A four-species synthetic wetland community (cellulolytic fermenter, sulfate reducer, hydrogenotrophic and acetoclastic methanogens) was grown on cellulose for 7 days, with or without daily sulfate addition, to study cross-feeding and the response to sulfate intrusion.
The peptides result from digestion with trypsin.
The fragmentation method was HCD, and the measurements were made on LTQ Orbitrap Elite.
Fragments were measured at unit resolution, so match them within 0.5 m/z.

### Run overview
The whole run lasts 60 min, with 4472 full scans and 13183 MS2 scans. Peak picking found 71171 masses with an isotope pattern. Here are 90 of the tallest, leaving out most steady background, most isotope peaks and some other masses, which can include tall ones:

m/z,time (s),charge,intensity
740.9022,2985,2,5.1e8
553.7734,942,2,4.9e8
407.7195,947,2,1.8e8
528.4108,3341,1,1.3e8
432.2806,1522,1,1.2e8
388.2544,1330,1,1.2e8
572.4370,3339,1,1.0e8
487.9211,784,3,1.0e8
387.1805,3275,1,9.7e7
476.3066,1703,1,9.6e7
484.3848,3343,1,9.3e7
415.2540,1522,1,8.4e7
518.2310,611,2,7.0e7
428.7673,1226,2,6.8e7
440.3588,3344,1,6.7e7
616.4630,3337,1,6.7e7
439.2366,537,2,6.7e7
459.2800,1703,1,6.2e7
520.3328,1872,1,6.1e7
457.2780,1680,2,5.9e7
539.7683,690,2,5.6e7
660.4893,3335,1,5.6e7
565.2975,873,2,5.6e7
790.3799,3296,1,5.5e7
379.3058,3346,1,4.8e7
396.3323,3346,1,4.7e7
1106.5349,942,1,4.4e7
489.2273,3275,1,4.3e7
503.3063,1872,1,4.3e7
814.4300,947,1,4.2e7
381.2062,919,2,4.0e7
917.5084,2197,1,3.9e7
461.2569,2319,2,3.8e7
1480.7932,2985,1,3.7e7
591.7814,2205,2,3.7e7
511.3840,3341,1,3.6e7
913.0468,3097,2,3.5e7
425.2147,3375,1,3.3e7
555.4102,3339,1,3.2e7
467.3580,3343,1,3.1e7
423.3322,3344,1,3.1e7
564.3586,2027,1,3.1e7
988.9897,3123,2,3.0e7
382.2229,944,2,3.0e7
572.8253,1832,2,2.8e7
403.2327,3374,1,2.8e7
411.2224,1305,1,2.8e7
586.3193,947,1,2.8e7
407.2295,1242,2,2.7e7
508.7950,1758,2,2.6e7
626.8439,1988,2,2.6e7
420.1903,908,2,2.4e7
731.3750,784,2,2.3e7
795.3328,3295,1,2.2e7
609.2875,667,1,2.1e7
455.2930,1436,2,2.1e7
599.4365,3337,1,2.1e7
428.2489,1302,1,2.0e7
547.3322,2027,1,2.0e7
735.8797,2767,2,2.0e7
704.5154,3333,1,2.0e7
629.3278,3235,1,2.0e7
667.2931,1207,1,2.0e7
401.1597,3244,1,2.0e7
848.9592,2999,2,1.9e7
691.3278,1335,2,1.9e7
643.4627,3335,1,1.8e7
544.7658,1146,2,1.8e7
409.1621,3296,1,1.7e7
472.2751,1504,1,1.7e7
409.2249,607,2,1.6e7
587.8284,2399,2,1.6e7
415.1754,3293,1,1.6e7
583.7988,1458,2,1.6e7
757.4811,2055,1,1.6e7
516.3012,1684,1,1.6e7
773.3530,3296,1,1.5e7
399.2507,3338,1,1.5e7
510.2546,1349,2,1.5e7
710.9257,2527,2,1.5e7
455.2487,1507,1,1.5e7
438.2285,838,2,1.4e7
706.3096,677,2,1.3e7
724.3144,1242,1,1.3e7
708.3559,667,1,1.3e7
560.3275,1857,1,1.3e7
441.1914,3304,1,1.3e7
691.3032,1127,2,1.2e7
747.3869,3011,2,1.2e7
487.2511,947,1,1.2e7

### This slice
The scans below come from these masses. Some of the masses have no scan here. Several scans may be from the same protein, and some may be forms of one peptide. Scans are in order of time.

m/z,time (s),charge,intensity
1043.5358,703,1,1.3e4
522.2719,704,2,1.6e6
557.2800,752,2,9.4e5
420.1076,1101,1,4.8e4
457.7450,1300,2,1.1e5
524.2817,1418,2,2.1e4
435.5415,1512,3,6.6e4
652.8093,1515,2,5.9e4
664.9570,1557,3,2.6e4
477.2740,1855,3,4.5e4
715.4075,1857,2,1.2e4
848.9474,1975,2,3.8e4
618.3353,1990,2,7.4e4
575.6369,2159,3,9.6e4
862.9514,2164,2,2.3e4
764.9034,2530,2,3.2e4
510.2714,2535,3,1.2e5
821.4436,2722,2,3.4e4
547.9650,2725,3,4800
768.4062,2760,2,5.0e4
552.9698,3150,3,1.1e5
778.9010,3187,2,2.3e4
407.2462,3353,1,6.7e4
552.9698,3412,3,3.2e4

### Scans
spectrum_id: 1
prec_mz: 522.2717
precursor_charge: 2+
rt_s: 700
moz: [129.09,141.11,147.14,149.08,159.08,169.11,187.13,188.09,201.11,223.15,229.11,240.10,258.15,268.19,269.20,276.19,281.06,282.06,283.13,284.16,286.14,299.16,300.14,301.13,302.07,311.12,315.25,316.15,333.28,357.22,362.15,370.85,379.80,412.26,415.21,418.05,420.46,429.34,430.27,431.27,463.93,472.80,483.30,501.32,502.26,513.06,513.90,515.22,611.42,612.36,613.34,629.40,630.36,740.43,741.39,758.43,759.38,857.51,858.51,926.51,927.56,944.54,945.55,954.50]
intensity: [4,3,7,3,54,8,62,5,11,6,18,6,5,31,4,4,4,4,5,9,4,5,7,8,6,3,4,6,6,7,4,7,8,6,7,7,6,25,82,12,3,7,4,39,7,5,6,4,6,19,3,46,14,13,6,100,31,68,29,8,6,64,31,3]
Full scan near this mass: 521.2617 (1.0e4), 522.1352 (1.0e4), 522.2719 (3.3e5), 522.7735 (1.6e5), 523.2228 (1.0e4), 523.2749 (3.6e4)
Peak identities: 147.14 (y1), 276.19 (y2), 333.28 (y3), 430.27 (y4), 501.32 (y5), 629.40 (y6), 758.43 (y7), 379.80 (y7²⁺), 857.51 (y8), 429.34 (y8²⁺), 944.54 (y9), 472.80 (y9²⁺), 187.13 (b2), 286.14 (b3), 415.21 (b4), 129.09 (y1-H2O), 316.15 (y3-NH3), 412.26 (y4-H2O), 483.30 (y5-H2O), 611.42 (y6-H2O), 612.36 (y6-NH3), 926.51 (y9-H2O), 169.11 (b2-H2O), 268.19 (b3-H2O), 159.08 (a2), 740.43 (y7-H2O or a8), 431.27 (y4 iso1), 502.26 (y5 iso1), 613.34 (y6-NH3 iso1), 630.36 (y6 iso1), 759.38 (y7 iso1), 858.51 (y8 iso1), 945.55 (y9 iso1)
Possible identities:
- VSVEQAPGEK, probability 99%

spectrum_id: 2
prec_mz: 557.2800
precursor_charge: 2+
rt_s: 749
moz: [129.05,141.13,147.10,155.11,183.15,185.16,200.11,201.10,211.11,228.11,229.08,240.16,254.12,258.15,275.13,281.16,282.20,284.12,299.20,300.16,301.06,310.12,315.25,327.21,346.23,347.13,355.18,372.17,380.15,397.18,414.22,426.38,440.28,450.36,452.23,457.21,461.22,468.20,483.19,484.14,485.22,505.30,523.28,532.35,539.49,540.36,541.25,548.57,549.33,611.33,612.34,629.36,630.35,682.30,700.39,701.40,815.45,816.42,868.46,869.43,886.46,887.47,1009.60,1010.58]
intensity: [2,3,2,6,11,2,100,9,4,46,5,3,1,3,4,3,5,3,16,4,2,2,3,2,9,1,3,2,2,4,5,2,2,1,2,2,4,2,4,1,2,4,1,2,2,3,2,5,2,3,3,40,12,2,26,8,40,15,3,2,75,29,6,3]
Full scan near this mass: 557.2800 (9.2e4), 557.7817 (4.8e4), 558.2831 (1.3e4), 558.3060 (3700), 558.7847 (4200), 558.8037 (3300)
Peak identities: 147.10 (y1), 275.13 (y2), 346.23 (y3), 461.22 (y4), 629.36 (y6), 315.25 (y6²⁺), 700.39 (y7), 815.45 (y8), 886.46 (y9), 228.11 (b2), 299.20 (b3), 414.22 (b4), 485.22 (b5), 258.15 (y2-NH3), 611.33 (y6-H2O), 868.46 (y9-H2O), 211.11 (b2-NH3), 281.16 (b3-H2O), 282.20 (b3-NH3), 397.18 (b4-NH3), 200.11 (a2), 630.35 (y6 iso1), 701.40 (y7 iso1), 816.42 (y8 iso1), 887.47 (y9 iso1)
Possible identities:
- NLADAPADAQK, probability 99%

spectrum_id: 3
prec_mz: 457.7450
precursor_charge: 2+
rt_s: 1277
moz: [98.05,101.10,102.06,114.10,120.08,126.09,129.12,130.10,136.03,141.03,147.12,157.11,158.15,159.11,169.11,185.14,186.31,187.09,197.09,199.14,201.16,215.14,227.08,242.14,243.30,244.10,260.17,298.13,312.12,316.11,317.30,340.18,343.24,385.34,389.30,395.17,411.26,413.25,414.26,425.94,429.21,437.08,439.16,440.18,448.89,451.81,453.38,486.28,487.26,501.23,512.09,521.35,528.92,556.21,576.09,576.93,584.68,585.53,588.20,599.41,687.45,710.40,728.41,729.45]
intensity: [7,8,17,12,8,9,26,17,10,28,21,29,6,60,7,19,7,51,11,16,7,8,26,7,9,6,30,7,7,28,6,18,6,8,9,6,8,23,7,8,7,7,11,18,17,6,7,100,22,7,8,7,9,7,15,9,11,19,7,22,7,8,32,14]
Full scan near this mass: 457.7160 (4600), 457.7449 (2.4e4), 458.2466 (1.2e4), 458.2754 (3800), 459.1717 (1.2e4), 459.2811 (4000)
Peak identities: 147.12 (y1), 260.17 (y2), 389.30 (y3), 486.28 (y4), 599.41 (y5), 728.41 (y6), 187.09 (b2), 316.11 (b3), 429.21 (b4), 129.12 (y1-H2O), 242.14 (y2-H2O), 710.40 (y6-H2O), 169.11 (b2-H2O), 298.13 (b3-H2O), 411.26 (b4-H2O), 159.11 (a2), 448.89 (p-H2O²⁺), 487.26 (y4 iso1), 729.45 (y6 iso1)
Possible identities:
- GEEIPEIK, probability 99%

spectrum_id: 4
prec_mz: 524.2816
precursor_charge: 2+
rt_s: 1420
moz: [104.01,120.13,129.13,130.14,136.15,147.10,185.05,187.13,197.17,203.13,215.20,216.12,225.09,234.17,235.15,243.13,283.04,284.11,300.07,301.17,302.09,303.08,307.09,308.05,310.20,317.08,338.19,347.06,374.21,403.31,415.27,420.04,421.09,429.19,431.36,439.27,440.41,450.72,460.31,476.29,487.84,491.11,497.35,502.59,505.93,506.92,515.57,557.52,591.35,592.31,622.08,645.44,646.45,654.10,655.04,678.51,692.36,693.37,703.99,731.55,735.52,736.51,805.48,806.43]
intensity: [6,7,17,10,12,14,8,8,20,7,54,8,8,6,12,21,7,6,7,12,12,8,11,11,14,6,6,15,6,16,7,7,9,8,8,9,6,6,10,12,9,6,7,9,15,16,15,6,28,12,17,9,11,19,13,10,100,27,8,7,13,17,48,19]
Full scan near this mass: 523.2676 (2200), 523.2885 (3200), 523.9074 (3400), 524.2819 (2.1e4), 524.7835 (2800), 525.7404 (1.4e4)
Peak identities: 147.10 (y1), 476.29 (y4), 591.35 (y5), 692.36 (y6), 805.48 (y7), 403.31 (y7²⁺), 243.13 (b2), 129.13 (y1-H2O), 225.09 (b2-H2O), 338.19 (b3-H2O), 439.27 (b4-H2O), 215.20 (a2), 429.19 (a4), 515.57 (p-H2O²⁺), 592.31 (y5 iso1), 693.37 (y6 iso1), 806.43 (y7 iso1)
Possible identities:
- ELITDESIK, probability 98%

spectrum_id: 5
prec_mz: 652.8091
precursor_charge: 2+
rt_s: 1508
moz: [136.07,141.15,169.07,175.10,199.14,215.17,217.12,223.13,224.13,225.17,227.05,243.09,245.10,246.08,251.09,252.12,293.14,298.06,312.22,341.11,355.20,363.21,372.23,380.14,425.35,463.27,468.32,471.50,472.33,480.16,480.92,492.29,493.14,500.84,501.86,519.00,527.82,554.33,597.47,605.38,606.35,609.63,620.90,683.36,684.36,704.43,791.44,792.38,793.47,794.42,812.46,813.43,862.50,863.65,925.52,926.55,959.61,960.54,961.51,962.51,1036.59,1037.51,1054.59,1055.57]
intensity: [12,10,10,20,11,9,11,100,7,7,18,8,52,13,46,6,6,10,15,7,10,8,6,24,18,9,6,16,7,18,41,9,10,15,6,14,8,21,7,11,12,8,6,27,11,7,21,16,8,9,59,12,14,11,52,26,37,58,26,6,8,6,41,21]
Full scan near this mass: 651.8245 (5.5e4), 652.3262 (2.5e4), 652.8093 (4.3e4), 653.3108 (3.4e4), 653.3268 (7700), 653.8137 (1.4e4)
Peak identities: 175.10 (y1), 312.22 (y2), 425.35 (y3), 554.33 (y4), 683.36 (y5), 812.46 (y6), 925.52 (y7), 463.27 (y7²⁺), 1054.59 (y8), 527.82 (y8²⁺), 251.09 (b2), 380.14 (b3), 493.14 (b4), 794.42 (y6-H2O), 363.21 (b3-NH3), 223.13 (a2), 136.07 (immonium Y), 684.36 (y5 iso1), 813.43 (y6 iso1), 926.55 (y7 iso1), 1055.57 (y8 iso1)
Possible identities:
- SYELEEELHR, probability 99%

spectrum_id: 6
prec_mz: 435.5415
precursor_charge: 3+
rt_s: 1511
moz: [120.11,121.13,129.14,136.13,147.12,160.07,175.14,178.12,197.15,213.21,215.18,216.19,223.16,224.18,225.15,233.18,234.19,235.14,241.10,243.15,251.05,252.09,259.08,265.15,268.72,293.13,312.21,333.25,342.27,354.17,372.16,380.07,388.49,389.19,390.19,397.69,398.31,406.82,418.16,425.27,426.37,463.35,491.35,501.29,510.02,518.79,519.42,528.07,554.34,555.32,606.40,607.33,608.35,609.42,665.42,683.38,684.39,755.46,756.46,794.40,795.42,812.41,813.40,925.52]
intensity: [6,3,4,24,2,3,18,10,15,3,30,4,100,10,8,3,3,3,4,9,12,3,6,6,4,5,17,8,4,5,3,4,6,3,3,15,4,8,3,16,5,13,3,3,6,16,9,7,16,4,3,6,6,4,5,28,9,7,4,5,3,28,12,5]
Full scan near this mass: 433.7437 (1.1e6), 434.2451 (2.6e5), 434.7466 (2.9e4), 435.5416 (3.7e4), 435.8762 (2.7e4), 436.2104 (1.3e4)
Same neutral mass as scan 5, at another charge and at about the same time. The peaks in common include that scan's y1, y2, y3, y4, y5, y6, y7 and y7²⁺.
Peak identities: 175.14 (y1), 312.21 (y2), 425.27 (y3), 554.34 (y4), 683.38 (y5), 342.27 (y5²⁺), 812.41 (y6), 925.52 (y7), 463.35 (y7²⁺), 251.05 (b2), 380.07 (b3), 794.40 (y6-H2O), 397.69 (y6-H2O²⁺), 518.79 (y8-H2O²⁺), 233.18 (b2-H2O), 223.16 (a2), 406.82 (y6²⁺ or y9³⁺), 136.13 (immonium Y), 426.37 (y3 iso1), 555.32 (y4 iso1), 684.39 (y5 iso1), 813.40 (y6 iso1)
Possible identities:
- SYELEEELHR, probability 99%

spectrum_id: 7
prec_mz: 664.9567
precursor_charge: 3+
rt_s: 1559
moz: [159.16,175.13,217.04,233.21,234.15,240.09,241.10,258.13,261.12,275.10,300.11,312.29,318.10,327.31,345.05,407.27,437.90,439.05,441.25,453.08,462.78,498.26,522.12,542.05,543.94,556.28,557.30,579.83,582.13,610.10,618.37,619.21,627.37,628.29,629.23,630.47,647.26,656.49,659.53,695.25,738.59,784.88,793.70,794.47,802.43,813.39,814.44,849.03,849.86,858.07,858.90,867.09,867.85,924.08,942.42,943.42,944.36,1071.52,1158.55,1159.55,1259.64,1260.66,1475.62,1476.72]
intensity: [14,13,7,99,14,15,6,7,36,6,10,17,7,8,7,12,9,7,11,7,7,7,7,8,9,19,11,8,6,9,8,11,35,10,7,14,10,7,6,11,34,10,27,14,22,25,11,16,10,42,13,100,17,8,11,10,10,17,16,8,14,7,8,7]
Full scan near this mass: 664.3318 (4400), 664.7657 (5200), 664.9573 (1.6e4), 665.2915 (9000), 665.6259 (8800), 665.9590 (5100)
Peak identities: 175.13 (y1), 312.29 (y2), 441.25 (y3), 556.28 (y4), 627.37 (y5), 813.39 (y6), 407.27 (y6²⁺), 942.42 (y7), 1071.52 (y8), 1158.55 (y9), 579.83 (y9²⁺), 1259.64 (y10), 630.47 (y10²⁺), 695.25 (y11²⁺), 1475.62 (y12), 738.59 (y12²⁺), 802.43 (y13²⁺), 867.09 (y14²⁺), 261.12 (b2), 858.07 (y14-H2O²⁺), 233.21 (a2), 159.16 (immonium W), 628.29 (y5 iso1), 814.44 (y6 iso1), 1159.55 (y9 iso1), 1260.66 (y10 iso1), 1476.72 (y12 iso1)
Possible identities:
- FIEQSETSEQ(+0.98)WADEHR, probability 98%

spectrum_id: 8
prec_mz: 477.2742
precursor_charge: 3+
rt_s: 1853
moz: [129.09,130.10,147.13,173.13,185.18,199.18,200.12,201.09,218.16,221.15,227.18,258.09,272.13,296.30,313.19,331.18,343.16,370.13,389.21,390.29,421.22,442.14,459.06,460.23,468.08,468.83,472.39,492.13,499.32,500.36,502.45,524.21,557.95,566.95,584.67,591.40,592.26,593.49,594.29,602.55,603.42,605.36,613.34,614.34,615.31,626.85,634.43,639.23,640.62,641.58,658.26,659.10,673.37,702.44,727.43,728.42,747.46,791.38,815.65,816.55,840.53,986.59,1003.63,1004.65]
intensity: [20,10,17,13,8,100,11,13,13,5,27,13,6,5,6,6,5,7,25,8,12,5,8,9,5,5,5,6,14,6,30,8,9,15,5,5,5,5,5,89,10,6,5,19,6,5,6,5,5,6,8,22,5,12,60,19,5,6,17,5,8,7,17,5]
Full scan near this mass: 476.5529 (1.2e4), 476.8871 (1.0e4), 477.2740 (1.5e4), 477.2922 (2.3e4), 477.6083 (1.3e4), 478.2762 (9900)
Peak identities: 147.13 (y1), 218.16 (y2), 331.18 (y3), 460.23 (y4), 702.44 (y6), 815.65 (y7), 1003.63 (y9), 502.45 (y9²⁺), 566.95 (y10²⁺), 602.55 (y11²⁺), 659.10 (y12²⁺), 227.18 (b2), 129.09 (y1-H2O), 201.09 (y2-NH3), 986.59 (y9-NH3), 557.95 (y10-H2O²⁺), 199.18 (a2), 816.55 (y7 iso1), 1004.65 (y9 iso1)
Possible identities:
- LIAEGMINKEIAK, probability 99%

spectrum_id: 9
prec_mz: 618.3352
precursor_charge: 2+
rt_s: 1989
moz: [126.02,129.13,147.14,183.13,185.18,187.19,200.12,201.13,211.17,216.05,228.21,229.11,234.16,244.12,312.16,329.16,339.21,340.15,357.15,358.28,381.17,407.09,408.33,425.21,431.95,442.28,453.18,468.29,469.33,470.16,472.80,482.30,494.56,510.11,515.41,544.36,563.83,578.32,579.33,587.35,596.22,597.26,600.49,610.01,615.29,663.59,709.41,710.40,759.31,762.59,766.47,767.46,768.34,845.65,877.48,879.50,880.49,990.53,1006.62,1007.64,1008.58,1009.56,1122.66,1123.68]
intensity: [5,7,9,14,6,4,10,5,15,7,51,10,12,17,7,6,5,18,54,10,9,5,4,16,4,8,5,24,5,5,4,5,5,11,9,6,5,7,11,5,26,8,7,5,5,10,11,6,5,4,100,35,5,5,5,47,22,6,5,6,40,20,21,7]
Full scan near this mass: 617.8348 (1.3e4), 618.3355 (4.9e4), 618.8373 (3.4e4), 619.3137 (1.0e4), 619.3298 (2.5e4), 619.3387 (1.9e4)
Peak identities: 147.14 (y1), 234.16 (y2), 381.17 (y3), 468.29 (y4), 596.22 (y5), 709.41 (y6), 766.47 (y7), 879.50 (y8), 1008.58 (y9), 1122.66 (y10), 228.21 (b2), 357.15 (b3), 470.16 (b4), 129.13 (y1-H2O), 578.32 (y5-H2O), 579.33 (y5-NH3), 990.53 (y9-H2O), 211.17 (b2-NH3), 339.21 (b3-H2O), 340.15 (b3-NH3), 453.18 (b4-NH3), 200.12 (a2), 329.16 (a3), 442.28 (a4), 358.28 (b3 iso1), 469.33 (y4 iso1), 597.26 (y5 iso1), 710.40 (y6 iso1), 767.46 (y7 iso1), 880.49 (y8 iso1), 1009.56 (y9 iso1), 1123.68 (y10 iso1)
Possible identities:
- LNELGIQSFSK, probability 99%

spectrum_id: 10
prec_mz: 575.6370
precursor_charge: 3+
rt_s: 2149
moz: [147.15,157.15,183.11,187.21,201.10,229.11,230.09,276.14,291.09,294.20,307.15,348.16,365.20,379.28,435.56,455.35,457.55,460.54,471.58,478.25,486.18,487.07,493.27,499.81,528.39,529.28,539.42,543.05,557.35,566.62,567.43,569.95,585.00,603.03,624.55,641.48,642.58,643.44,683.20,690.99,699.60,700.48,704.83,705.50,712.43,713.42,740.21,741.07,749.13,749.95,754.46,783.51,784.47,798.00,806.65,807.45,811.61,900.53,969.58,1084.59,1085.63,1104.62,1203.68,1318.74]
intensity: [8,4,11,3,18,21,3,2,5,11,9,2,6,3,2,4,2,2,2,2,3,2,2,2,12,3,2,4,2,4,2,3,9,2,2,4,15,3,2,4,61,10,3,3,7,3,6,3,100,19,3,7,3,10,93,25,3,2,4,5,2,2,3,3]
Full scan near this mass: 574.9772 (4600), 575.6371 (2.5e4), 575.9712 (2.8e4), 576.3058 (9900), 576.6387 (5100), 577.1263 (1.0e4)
Peak identities: 147.15 (y1), 294.20 (y2), 365.20 (y3), 183.11 (y3²⁺), 528.39 (y4), 641.48 (y5), 712.43 (y6), 783.51 (y7), 585.00 (y10²⁺), 642.58 (y11²⁺), 699.60 (y12²⁺), 749.13 (y13²⁺), 806.65 (y14²⁺), 229.11 (b2), 557.35 (b5), 1084.59 (b10), 543.05 (b10²⁺), 201.10 (a2), 784.47 (y7 iso1), 1085.63 (b10 iso1)
Possible identities:
- LDVNDRTQAAIYAFK, probability 99%

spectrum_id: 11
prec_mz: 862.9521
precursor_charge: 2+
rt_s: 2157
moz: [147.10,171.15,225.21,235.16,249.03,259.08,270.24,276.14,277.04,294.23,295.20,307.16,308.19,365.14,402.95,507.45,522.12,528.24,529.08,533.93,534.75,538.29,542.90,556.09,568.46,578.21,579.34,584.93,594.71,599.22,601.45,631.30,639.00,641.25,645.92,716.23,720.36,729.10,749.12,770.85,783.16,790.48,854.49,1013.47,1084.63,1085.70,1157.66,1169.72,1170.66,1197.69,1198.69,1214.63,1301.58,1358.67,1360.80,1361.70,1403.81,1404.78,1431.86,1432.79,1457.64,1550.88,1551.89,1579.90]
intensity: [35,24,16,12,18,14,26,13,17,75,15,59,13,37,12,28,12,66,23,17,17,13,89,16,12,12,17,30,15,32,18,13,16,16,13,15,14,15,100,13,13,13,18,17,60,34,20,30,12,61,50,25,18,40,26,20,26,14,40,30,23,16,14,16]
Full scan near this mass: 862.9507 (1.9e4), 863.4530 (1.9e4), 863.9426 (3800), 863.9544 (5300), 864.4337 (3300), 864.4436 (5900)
The same neutral mass as scan 10, at another charge and at about the same time. Recurring here: scan 10's b10²⁺, y1, y2, y3, y4, y5, y10²⁺ and y13²⁺.
Peak identities: 147.10 (y1), 294.23 (y2), 365.14 (y3), 528.24 (y4), 641.25 (y5), 584.93 (y10²⁺), 749.12 (y13²⁺), 1013.47 (b9), 1084.63 (b10), 542.90 (b10²⁺), 1197.69 (b11), 1360.80 (b12), 1431.86 (b13), 276.14 (y2-H2O), 1169.72 (a11), 1403.81 (a13), 1550.88 (a14), 529.08 (y4 iso1), 1085.70 (b10 iso1), 1198.69 (b11 iso1), 1361.70 (b12 iso1), 1432.79 (b13 iso1)
Possible identities:
- LDVNDRTQAAIYAFK, probability 99%

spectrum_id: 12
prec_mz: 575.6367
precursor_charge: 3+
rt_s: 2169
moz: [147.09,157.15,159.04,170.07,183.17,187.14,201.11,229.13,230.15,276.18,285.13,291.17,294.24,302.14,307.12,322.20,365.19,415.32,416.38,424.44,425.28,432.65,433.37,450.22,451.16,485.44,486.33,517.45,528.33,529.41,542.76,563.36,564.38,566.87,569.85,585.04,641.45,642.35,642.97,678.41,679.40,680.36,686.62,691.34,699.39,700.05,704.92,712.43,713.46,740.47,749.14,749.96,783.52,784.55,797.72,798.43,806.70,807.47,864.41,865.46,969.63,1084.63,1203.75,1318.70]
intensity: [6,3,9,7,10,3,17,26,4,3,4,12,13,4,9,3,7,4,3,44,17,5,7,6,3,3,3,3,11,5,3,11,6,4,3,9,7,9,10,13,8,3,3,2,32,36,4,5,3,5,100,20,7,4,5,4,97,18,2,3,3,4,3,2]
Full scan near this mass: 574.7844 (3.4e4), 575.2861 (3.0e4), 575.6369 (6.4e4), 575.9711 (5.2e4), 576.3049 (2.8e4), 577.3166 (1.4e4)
Same precursor as scan 10 and at about the same time. The peaks in common include that scan's y5, y6, y7, y10²⁺, y11²⁺, y12²⁺, y13²⁺ and y14²⁺.
Peak identities: 147.09 (y1), 294.24 (y2), 365.19 (y3), 183.17 (y3²⁺), 528.33 (y4), 641.45 (y5), 712.43 (y6), 783.52 (y7), 585.04 (y10²⁺), 642.35 (y11²⁺), 699.39 (y12²⁺), 749.14 (y13²⁺), 806.70 (y14²⁺), 229.13 (b2), 1084.63 (b10), 542.76 (b10²⁺), 276.18 (y2-H2O), 201.11 (a2), 529.41 (y4 iso1), 784.55 (y7 iso1)
Possible identities:
- LDVNDRTQAAIYAFK, probability 99%

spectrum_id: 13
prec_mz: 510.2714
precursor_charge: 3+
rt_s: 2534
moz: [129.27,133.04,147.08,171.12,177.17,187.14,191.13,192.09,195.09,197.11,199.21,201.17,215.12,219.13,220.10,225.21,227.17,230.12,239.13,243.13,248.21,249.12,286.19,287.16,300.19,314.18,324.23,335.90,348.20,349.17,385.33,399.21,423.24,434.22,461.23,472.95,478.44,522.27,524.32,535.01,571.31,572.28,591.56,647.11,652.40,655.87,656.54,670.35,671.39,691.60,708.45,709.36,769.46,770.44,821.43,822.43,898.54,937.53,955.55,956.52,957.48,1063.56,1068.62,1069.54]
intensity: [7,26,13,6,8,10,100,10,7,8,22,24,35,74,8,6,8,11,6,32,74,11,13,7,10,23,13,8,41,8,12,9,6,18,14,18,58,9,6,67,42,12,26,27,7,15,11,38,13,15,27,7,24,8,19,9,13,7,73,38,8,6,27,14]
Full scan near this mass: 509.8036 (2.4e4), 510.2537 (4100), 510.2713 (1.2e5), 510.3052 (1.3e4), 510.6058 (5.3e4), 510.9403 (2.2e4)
Peak identities: 147.08 (y1), 248.21 (y2), 434.22 (y4), 571.31 (y5), 286.19 (y5²⁺), 670.35 (y6), 335.90 (y6²⁺), 769.46 (y7), 385.33 (y7²⁺), 898.54 (y8), 955.55 (y9), 478.44 (y9²⁺), 1068.62 (y10), 535.01 (y10²⁺), 591.56 (y11²⁺), 655.87 (y12²⁺), 691.60 (y13²⁺), 219.13 (b2), 348.20 (b3), 461.23 (b4), 129.27 (y1-H2O), 230.12 (y2-H2O), 652.40 (y6-H2O), 937.53 (y9-H2O), 201.17 (b2-H2O), 191.13 (a2), 572.28 (y5 iso1), 671.39 (y6 iso1), 770.44 (y7 iso1), 956.52 (y9 iso1), 1069.54 (y10 iso1)
Possible identities:
- FAELLGEVVHADTK, probability 99%

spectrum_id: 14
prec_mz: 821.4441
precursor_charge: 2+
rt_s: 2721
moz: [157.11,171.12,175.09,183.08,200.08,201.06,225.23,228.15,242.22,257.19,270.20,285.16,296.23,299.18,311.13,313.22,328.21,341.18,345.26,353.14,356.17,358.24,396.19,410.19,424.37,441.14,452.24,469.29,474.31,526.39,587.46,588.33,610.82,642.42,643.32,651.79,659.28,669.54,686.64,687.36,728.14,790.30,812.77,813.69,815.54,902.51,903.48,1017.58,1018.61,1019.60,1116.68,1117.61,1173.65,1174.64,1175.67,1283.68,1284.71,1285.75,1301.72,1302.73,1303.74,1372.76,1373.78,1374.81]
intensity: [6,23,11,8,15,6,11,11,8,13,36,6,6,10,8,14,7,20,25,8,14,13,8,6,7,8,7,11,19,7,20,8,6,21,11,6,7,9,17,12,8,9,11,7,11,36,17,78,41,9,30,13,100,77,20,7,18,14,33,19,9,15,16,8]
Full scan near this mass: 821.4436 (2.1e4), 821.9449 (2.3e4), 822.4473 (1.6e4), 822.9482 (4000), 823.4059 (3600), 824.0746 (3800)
Peak identities: 175.09 (y1), 345.26 (y3), 474.31 (y4), 815.54 (y7), 902.51 (y8), 1017.58 (y9), 1116.68 (y10), 1173.65 (y11), 1301.72 (y12), 1372.76 (y13), 171.12 (b2), 270.20 (b3), 341.18 (b4), 469.29 (b5), 526.39 (b6), 157.11 (y1-H2O), 328.21 (y3-NH3), 1283.68 (y12-H2O), 1284.71 (y12-NH3), 642.42 (y12-H2O²⁺), 452.24 (b5-NH3), 242.22 (a3), 313.22 (a4), 587.46 (y5 or y11²⁺), 812.77 (p-H2O²⁺), 903.48 (y8 iso1), 1018.61 (y9 iso1), 1117.61 (y10 iso1), 1174.64 (y11 iso1), 1285.75 (y12-NH3 iso1), 1302.73 (y12 iso1), 1373.78 (y13 iso1)
Possible identities:
- IGVAQGVDSEVLEGLR, probability 99%

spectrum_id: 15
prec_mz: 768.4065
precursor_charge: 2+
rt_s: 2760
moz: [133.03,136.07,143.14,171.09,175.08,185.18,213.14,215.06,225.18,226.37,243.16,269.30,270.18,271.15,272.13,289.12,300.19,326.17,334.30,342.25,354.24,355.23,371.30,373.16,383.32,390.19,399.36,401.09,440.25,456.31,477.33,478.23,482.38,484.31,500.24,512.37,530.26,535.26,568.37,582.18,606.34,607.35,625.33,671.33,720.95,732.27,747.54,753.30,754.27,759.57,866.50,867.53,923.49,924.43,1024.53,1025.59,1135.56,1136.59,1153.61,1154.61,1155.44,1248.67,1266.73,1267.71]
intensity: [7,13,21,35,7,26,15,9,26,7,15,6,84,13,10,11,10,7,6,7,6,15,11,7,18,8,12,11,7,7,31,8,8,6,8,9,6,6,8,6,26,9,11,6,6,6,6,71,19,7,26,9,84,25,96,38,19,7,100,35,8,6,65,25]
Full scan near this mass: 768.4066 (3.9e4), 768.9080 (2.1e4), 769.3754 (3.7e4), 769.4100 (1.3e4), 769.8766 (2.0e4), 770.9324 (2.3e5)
Peak identities: 175.08 (y1), 289.12 (y3), 390.19 (y4), 477.33 (y5), 606.34 (y6), 753.30 (y7), 866.50 (y8), 923.49 (y9), 1024.53 (y10), 1153.61 (y11), 1266.73 (y12), 171.09 (b2), 270.18 (b3), 383.32 (b4), 512.37 (b5), 373.16 (y4-NH3), 1135.56 (y11-H2O), 568.37 (y11-H2O²⁺), 1248.67 (y12-H2O), 143.14 (a2), 355.23 (a4), 484.31 (a5), 759.57 (p-H2O²⁺), 478.23 (y5 iso1), 607.35 (y6 iso1), 754.27 (y7 iso1), 867.53 (y8 iso1), 924.43 (y9 iso1), 1025.59 (y10 iso1), 1154.61 (y11 iso1), 1267.71 (y12 iso1)
Possible identities:
- GLVIETGLFESTGGR, probability 99%

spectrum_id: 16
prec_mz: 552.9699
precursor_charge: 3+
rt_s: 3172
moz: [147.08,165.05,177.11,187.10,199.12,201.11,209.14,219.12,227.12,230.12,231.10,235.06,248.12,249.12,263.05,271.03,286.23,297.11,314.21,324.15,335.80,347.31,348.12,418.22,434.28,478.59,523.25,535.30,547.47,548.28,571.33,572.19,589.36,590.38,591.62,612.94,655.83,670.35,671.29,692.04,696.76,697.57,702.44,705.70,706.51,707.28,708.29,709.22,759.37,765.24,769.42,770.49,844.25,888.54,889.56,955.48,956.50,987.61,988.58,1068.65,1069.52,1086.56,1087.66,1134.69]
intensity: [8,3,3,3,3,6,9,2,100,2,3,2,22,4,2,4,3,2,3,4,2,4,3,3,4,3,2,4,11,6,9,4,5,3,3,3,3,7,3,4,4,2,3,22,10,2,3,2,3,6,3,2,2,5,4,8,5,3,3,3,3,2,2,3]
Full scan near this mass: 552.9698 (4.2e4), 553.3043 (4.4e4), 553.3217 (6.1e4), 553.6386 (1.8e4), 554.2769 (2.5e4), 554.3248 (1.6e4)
Relative to scan 13, the neutral mass is about 128.10 Da heavier. Shared peaks include scan 13's y1, y2, y4, y5, y6, y7, y9 and y12²⁺. Shifted by that mass: that scan's b2 to 347.31 (b3 here), b4 to 589.36 (b5 here).
Peak identities: 147.08 (y1), 248.12 (y2), 434.28 (y4), 571.33 (y5), 670.35 (y6), 769.42 (y7), 955.48 (y9), 655.83 (y12²⁺), 347.31 (b3), 589.36 (b5), 702.44 (b6), 759.37 (b7), 888.54 (b8), 987.61 (b9), 1086.56 (b10), 705.70 (b13²⁺), 572.19 (y5 iso1), 590.38 (b5 iso1), 671.29 (y6 iso1), 956.50 (y9 iso1)
Possible identities:
- KFAELLGEVVHADTK, probability 99%

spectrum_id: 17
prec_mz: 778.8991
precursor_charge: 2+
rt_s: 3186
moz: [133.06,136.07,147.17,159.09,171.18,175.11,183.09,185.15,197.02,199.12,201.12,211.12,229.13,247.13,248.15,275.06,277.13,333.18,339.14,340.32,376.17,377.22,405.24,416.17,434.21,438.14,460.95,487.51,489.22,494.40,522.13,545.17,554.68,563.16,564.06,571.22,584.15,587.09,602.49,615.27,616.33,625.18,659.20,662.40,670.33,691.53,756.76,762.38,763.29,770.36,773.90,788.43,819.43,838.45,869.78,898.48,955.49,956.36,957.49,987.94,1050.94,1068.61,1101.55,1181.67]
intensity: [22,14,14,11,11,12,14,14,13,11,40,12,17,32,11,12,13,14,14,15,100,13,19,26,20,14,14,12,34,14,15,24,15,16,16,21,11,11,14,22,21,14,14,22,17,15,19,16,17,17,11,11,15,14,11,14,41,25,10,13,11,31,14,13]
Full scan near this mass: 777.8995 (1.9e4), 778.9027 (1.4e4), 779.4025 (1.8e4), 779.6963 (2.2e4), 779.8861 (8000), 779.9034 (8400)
Relative to scan 13, the neutral mass is about 27.99 Da heavier. The peaks in common include that scan's y2, y4, y5, y6, y8, y9, y10 and y13²⁺. Shifted by that mass: scan 13's b2 to 247.13, b3 to 376.17, b4 to 489.22.
Peak identities: 147.17 (y1), 248.15 (y2), 434.21 (y4), 571.22 (y5), 670.33 (y6), 898.48 (y8), 955.49 (y9), 1068.61 (y10), 1181.67 (y11), 691.53 (y13²⁺), 247.13 (b2), 376.17 (b3), 489.22 (b4), 659.20 (b6), 788.43 (b7), 416.17 (y4-H2O), 229.13 (b2-H2O), 377.22 (b3 iso1), 956.36 (y9 iso1)
Possible identities:
- (+27.99)-FAELLGEVVHADTK, probability 85%

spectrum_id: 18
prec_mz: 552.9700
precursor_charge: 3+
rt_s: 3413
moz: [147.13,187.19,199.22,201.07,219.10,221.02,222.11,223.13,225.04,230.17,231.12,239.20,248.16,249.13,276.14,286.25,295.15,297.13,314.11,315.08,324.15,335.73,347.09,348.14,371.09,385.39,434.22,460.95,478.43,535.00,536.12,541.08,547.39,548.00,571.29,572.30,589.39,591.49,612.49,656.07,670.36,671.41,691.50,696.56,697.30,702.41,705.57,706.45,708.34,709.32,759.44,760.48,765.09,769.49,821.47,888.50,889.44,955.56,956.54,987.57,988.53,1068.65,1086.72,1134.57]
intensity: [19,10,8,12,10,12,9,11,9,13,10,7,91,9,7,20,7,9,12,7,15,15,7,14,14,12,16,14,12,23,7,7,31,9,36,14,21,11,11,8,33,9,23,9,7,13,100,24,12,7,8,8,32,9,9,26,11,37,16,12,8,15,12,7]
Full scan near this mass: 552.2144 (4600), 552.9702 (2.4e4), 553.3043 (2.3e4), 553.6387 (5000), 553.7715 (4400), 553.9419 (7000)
Same precursor as scan 16, but 4 min later. Shared peaks include that scan's y1, y2, y4, y5, y6, y7, y9 and y12²⁺.
Peak identities: 147.13 (y1), 248.16 (y2), 434.22 (y4), 571.29 (y5), 670.36 (y6), 335.73 (y6²⁺), 769.49 (y7), 385.39 (y7²⁺), 955.56 (y9), 478.43 (y9²⁺), 591.49 (y11²⁺), 656.07 (y12²⁺), 691.50 (y13²⁺), 765.09 (y14²⁺), 276.14 (b2), 347.09 (b3), 589.39 (b5), 295.15 (b5²⁺), 702.41 (b6), 759.44 (b7), 888.50 (b8), 987.57 (b9), 1086.72 (b10), 612.49 (b11²⁺), 705.57 (b13²⁺), 230.17 (y2-H2O), 696.56 (b13-H2O²⁺), 286.25 (y5²⁺ or b5-H2O²⁺), 535.00 (y10²⁺ or b10-H2O²⁺), 1068.65 (y10 or b10-H2O), 671.41 (y6 iso1), 889.44 (b8 iso1), 956.54 (y9 iso1), 988.53 (b9 iso1)
Possible identities:
- KFAELLGEVVHADTK, probability 99%

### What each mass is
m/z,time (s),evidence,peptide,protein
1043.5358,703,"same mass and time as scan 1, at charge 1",VSVEQAPGEK,ileS
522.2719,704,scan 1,VSVEQAPGEK,ileS
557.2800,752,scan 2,NLADAPADAQK,ileS
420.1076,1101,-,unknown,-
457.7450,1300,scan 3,GEEIPEIK,ileS
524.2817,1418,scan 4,ELITDESIK,ileS
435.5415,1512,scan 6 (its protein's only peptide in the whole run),SYELEEELHR,UTP--glucose-1-phosphate uridylyltransferase (B8I1R0) (rests on one peptide)
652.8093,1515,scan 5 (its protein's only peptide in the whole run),SYELEEELHR,UTP--glucose-1-phosphate uridylyltransferase (B8I1R0) (rests on one peptide)
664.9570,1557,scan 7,FIEQSETSEQ(+0.98)WADEHR,Rubrerythrin (B8I8P1)
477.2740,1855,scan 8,LIAEGMINKEIAK,Stage 0 sporulation protein A homolog (B8I368)
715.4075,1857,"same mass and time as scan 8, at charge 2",LIAEGMINKEIAK,Stage 0 sporulation protein A homolog (B8I368)
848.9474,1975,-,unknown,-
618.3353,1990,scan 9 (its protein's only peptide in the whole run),LNELGIQSFSK,UDP-N-acetylglucosamine pyrophosphorylase / glucosamine-1-phosphate N-acetyltransferase (B8I059) (rests on one peptide)
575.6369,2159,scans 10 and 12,LDVNDRTQAAIYAFK,Stage 0 sporulation protein A homolog (B8I368)
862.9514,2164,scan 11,LDVNDRTQAAIYAFK,Stage 0 sporulation protein A homolog (B8I368)
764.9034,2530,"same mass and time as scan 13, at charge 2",FAELLGEVVHADTK,Rubrerythrin (B8I8P1)
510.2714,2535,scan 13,FAELLGEVVHADTK,Rubrerythrin (B8I8P1)
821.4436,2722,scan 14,IGVAQGVDSEVLEGLR,Rubrerythrin (B8I8P1)
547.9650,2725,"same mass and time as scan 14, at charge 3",IGVAQGVDSEVLEGLR,Rubrerythrin (B8I8P1)
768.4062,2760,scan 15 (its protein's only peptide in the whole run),GLVIETGLFESTGGR,ROK family protein (B8I4M8) (rests on one peptide)
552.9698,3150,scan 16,KFAELLGEVVHADTK,Rubrerythrin (B8I8P1)
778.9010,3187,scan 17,(+27.99)-FAELLGEVVHADTK,Rubrerythrin (B8I8P1)
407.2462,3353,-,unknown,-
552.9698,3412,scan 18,KFAELLGEVVHADTK,Rubrerythrin (B8I8P1)

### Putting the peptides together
- Scans 1, 2, 3 and 4: 4 peptides of Isoleucine--tRNA ligase (ileS, B8I360). These scans cover residues 480-488 and 872-900 of its 929 residues.
- Scans 7, 13, 14, 16, 17 and 18: 4 peptides of Rubrerythrin (Ccel_0902, B8I8P1). These scans cover residues 32-63 and 108-122 of its 181 residues.
- Scans 8, 10, 11 and 12: 2 peptides of Stage 0 sporulation protein A homolog (Ccel_1863, B8I368). These scans cover residues 165-177 and 197-211 of its 216 residues.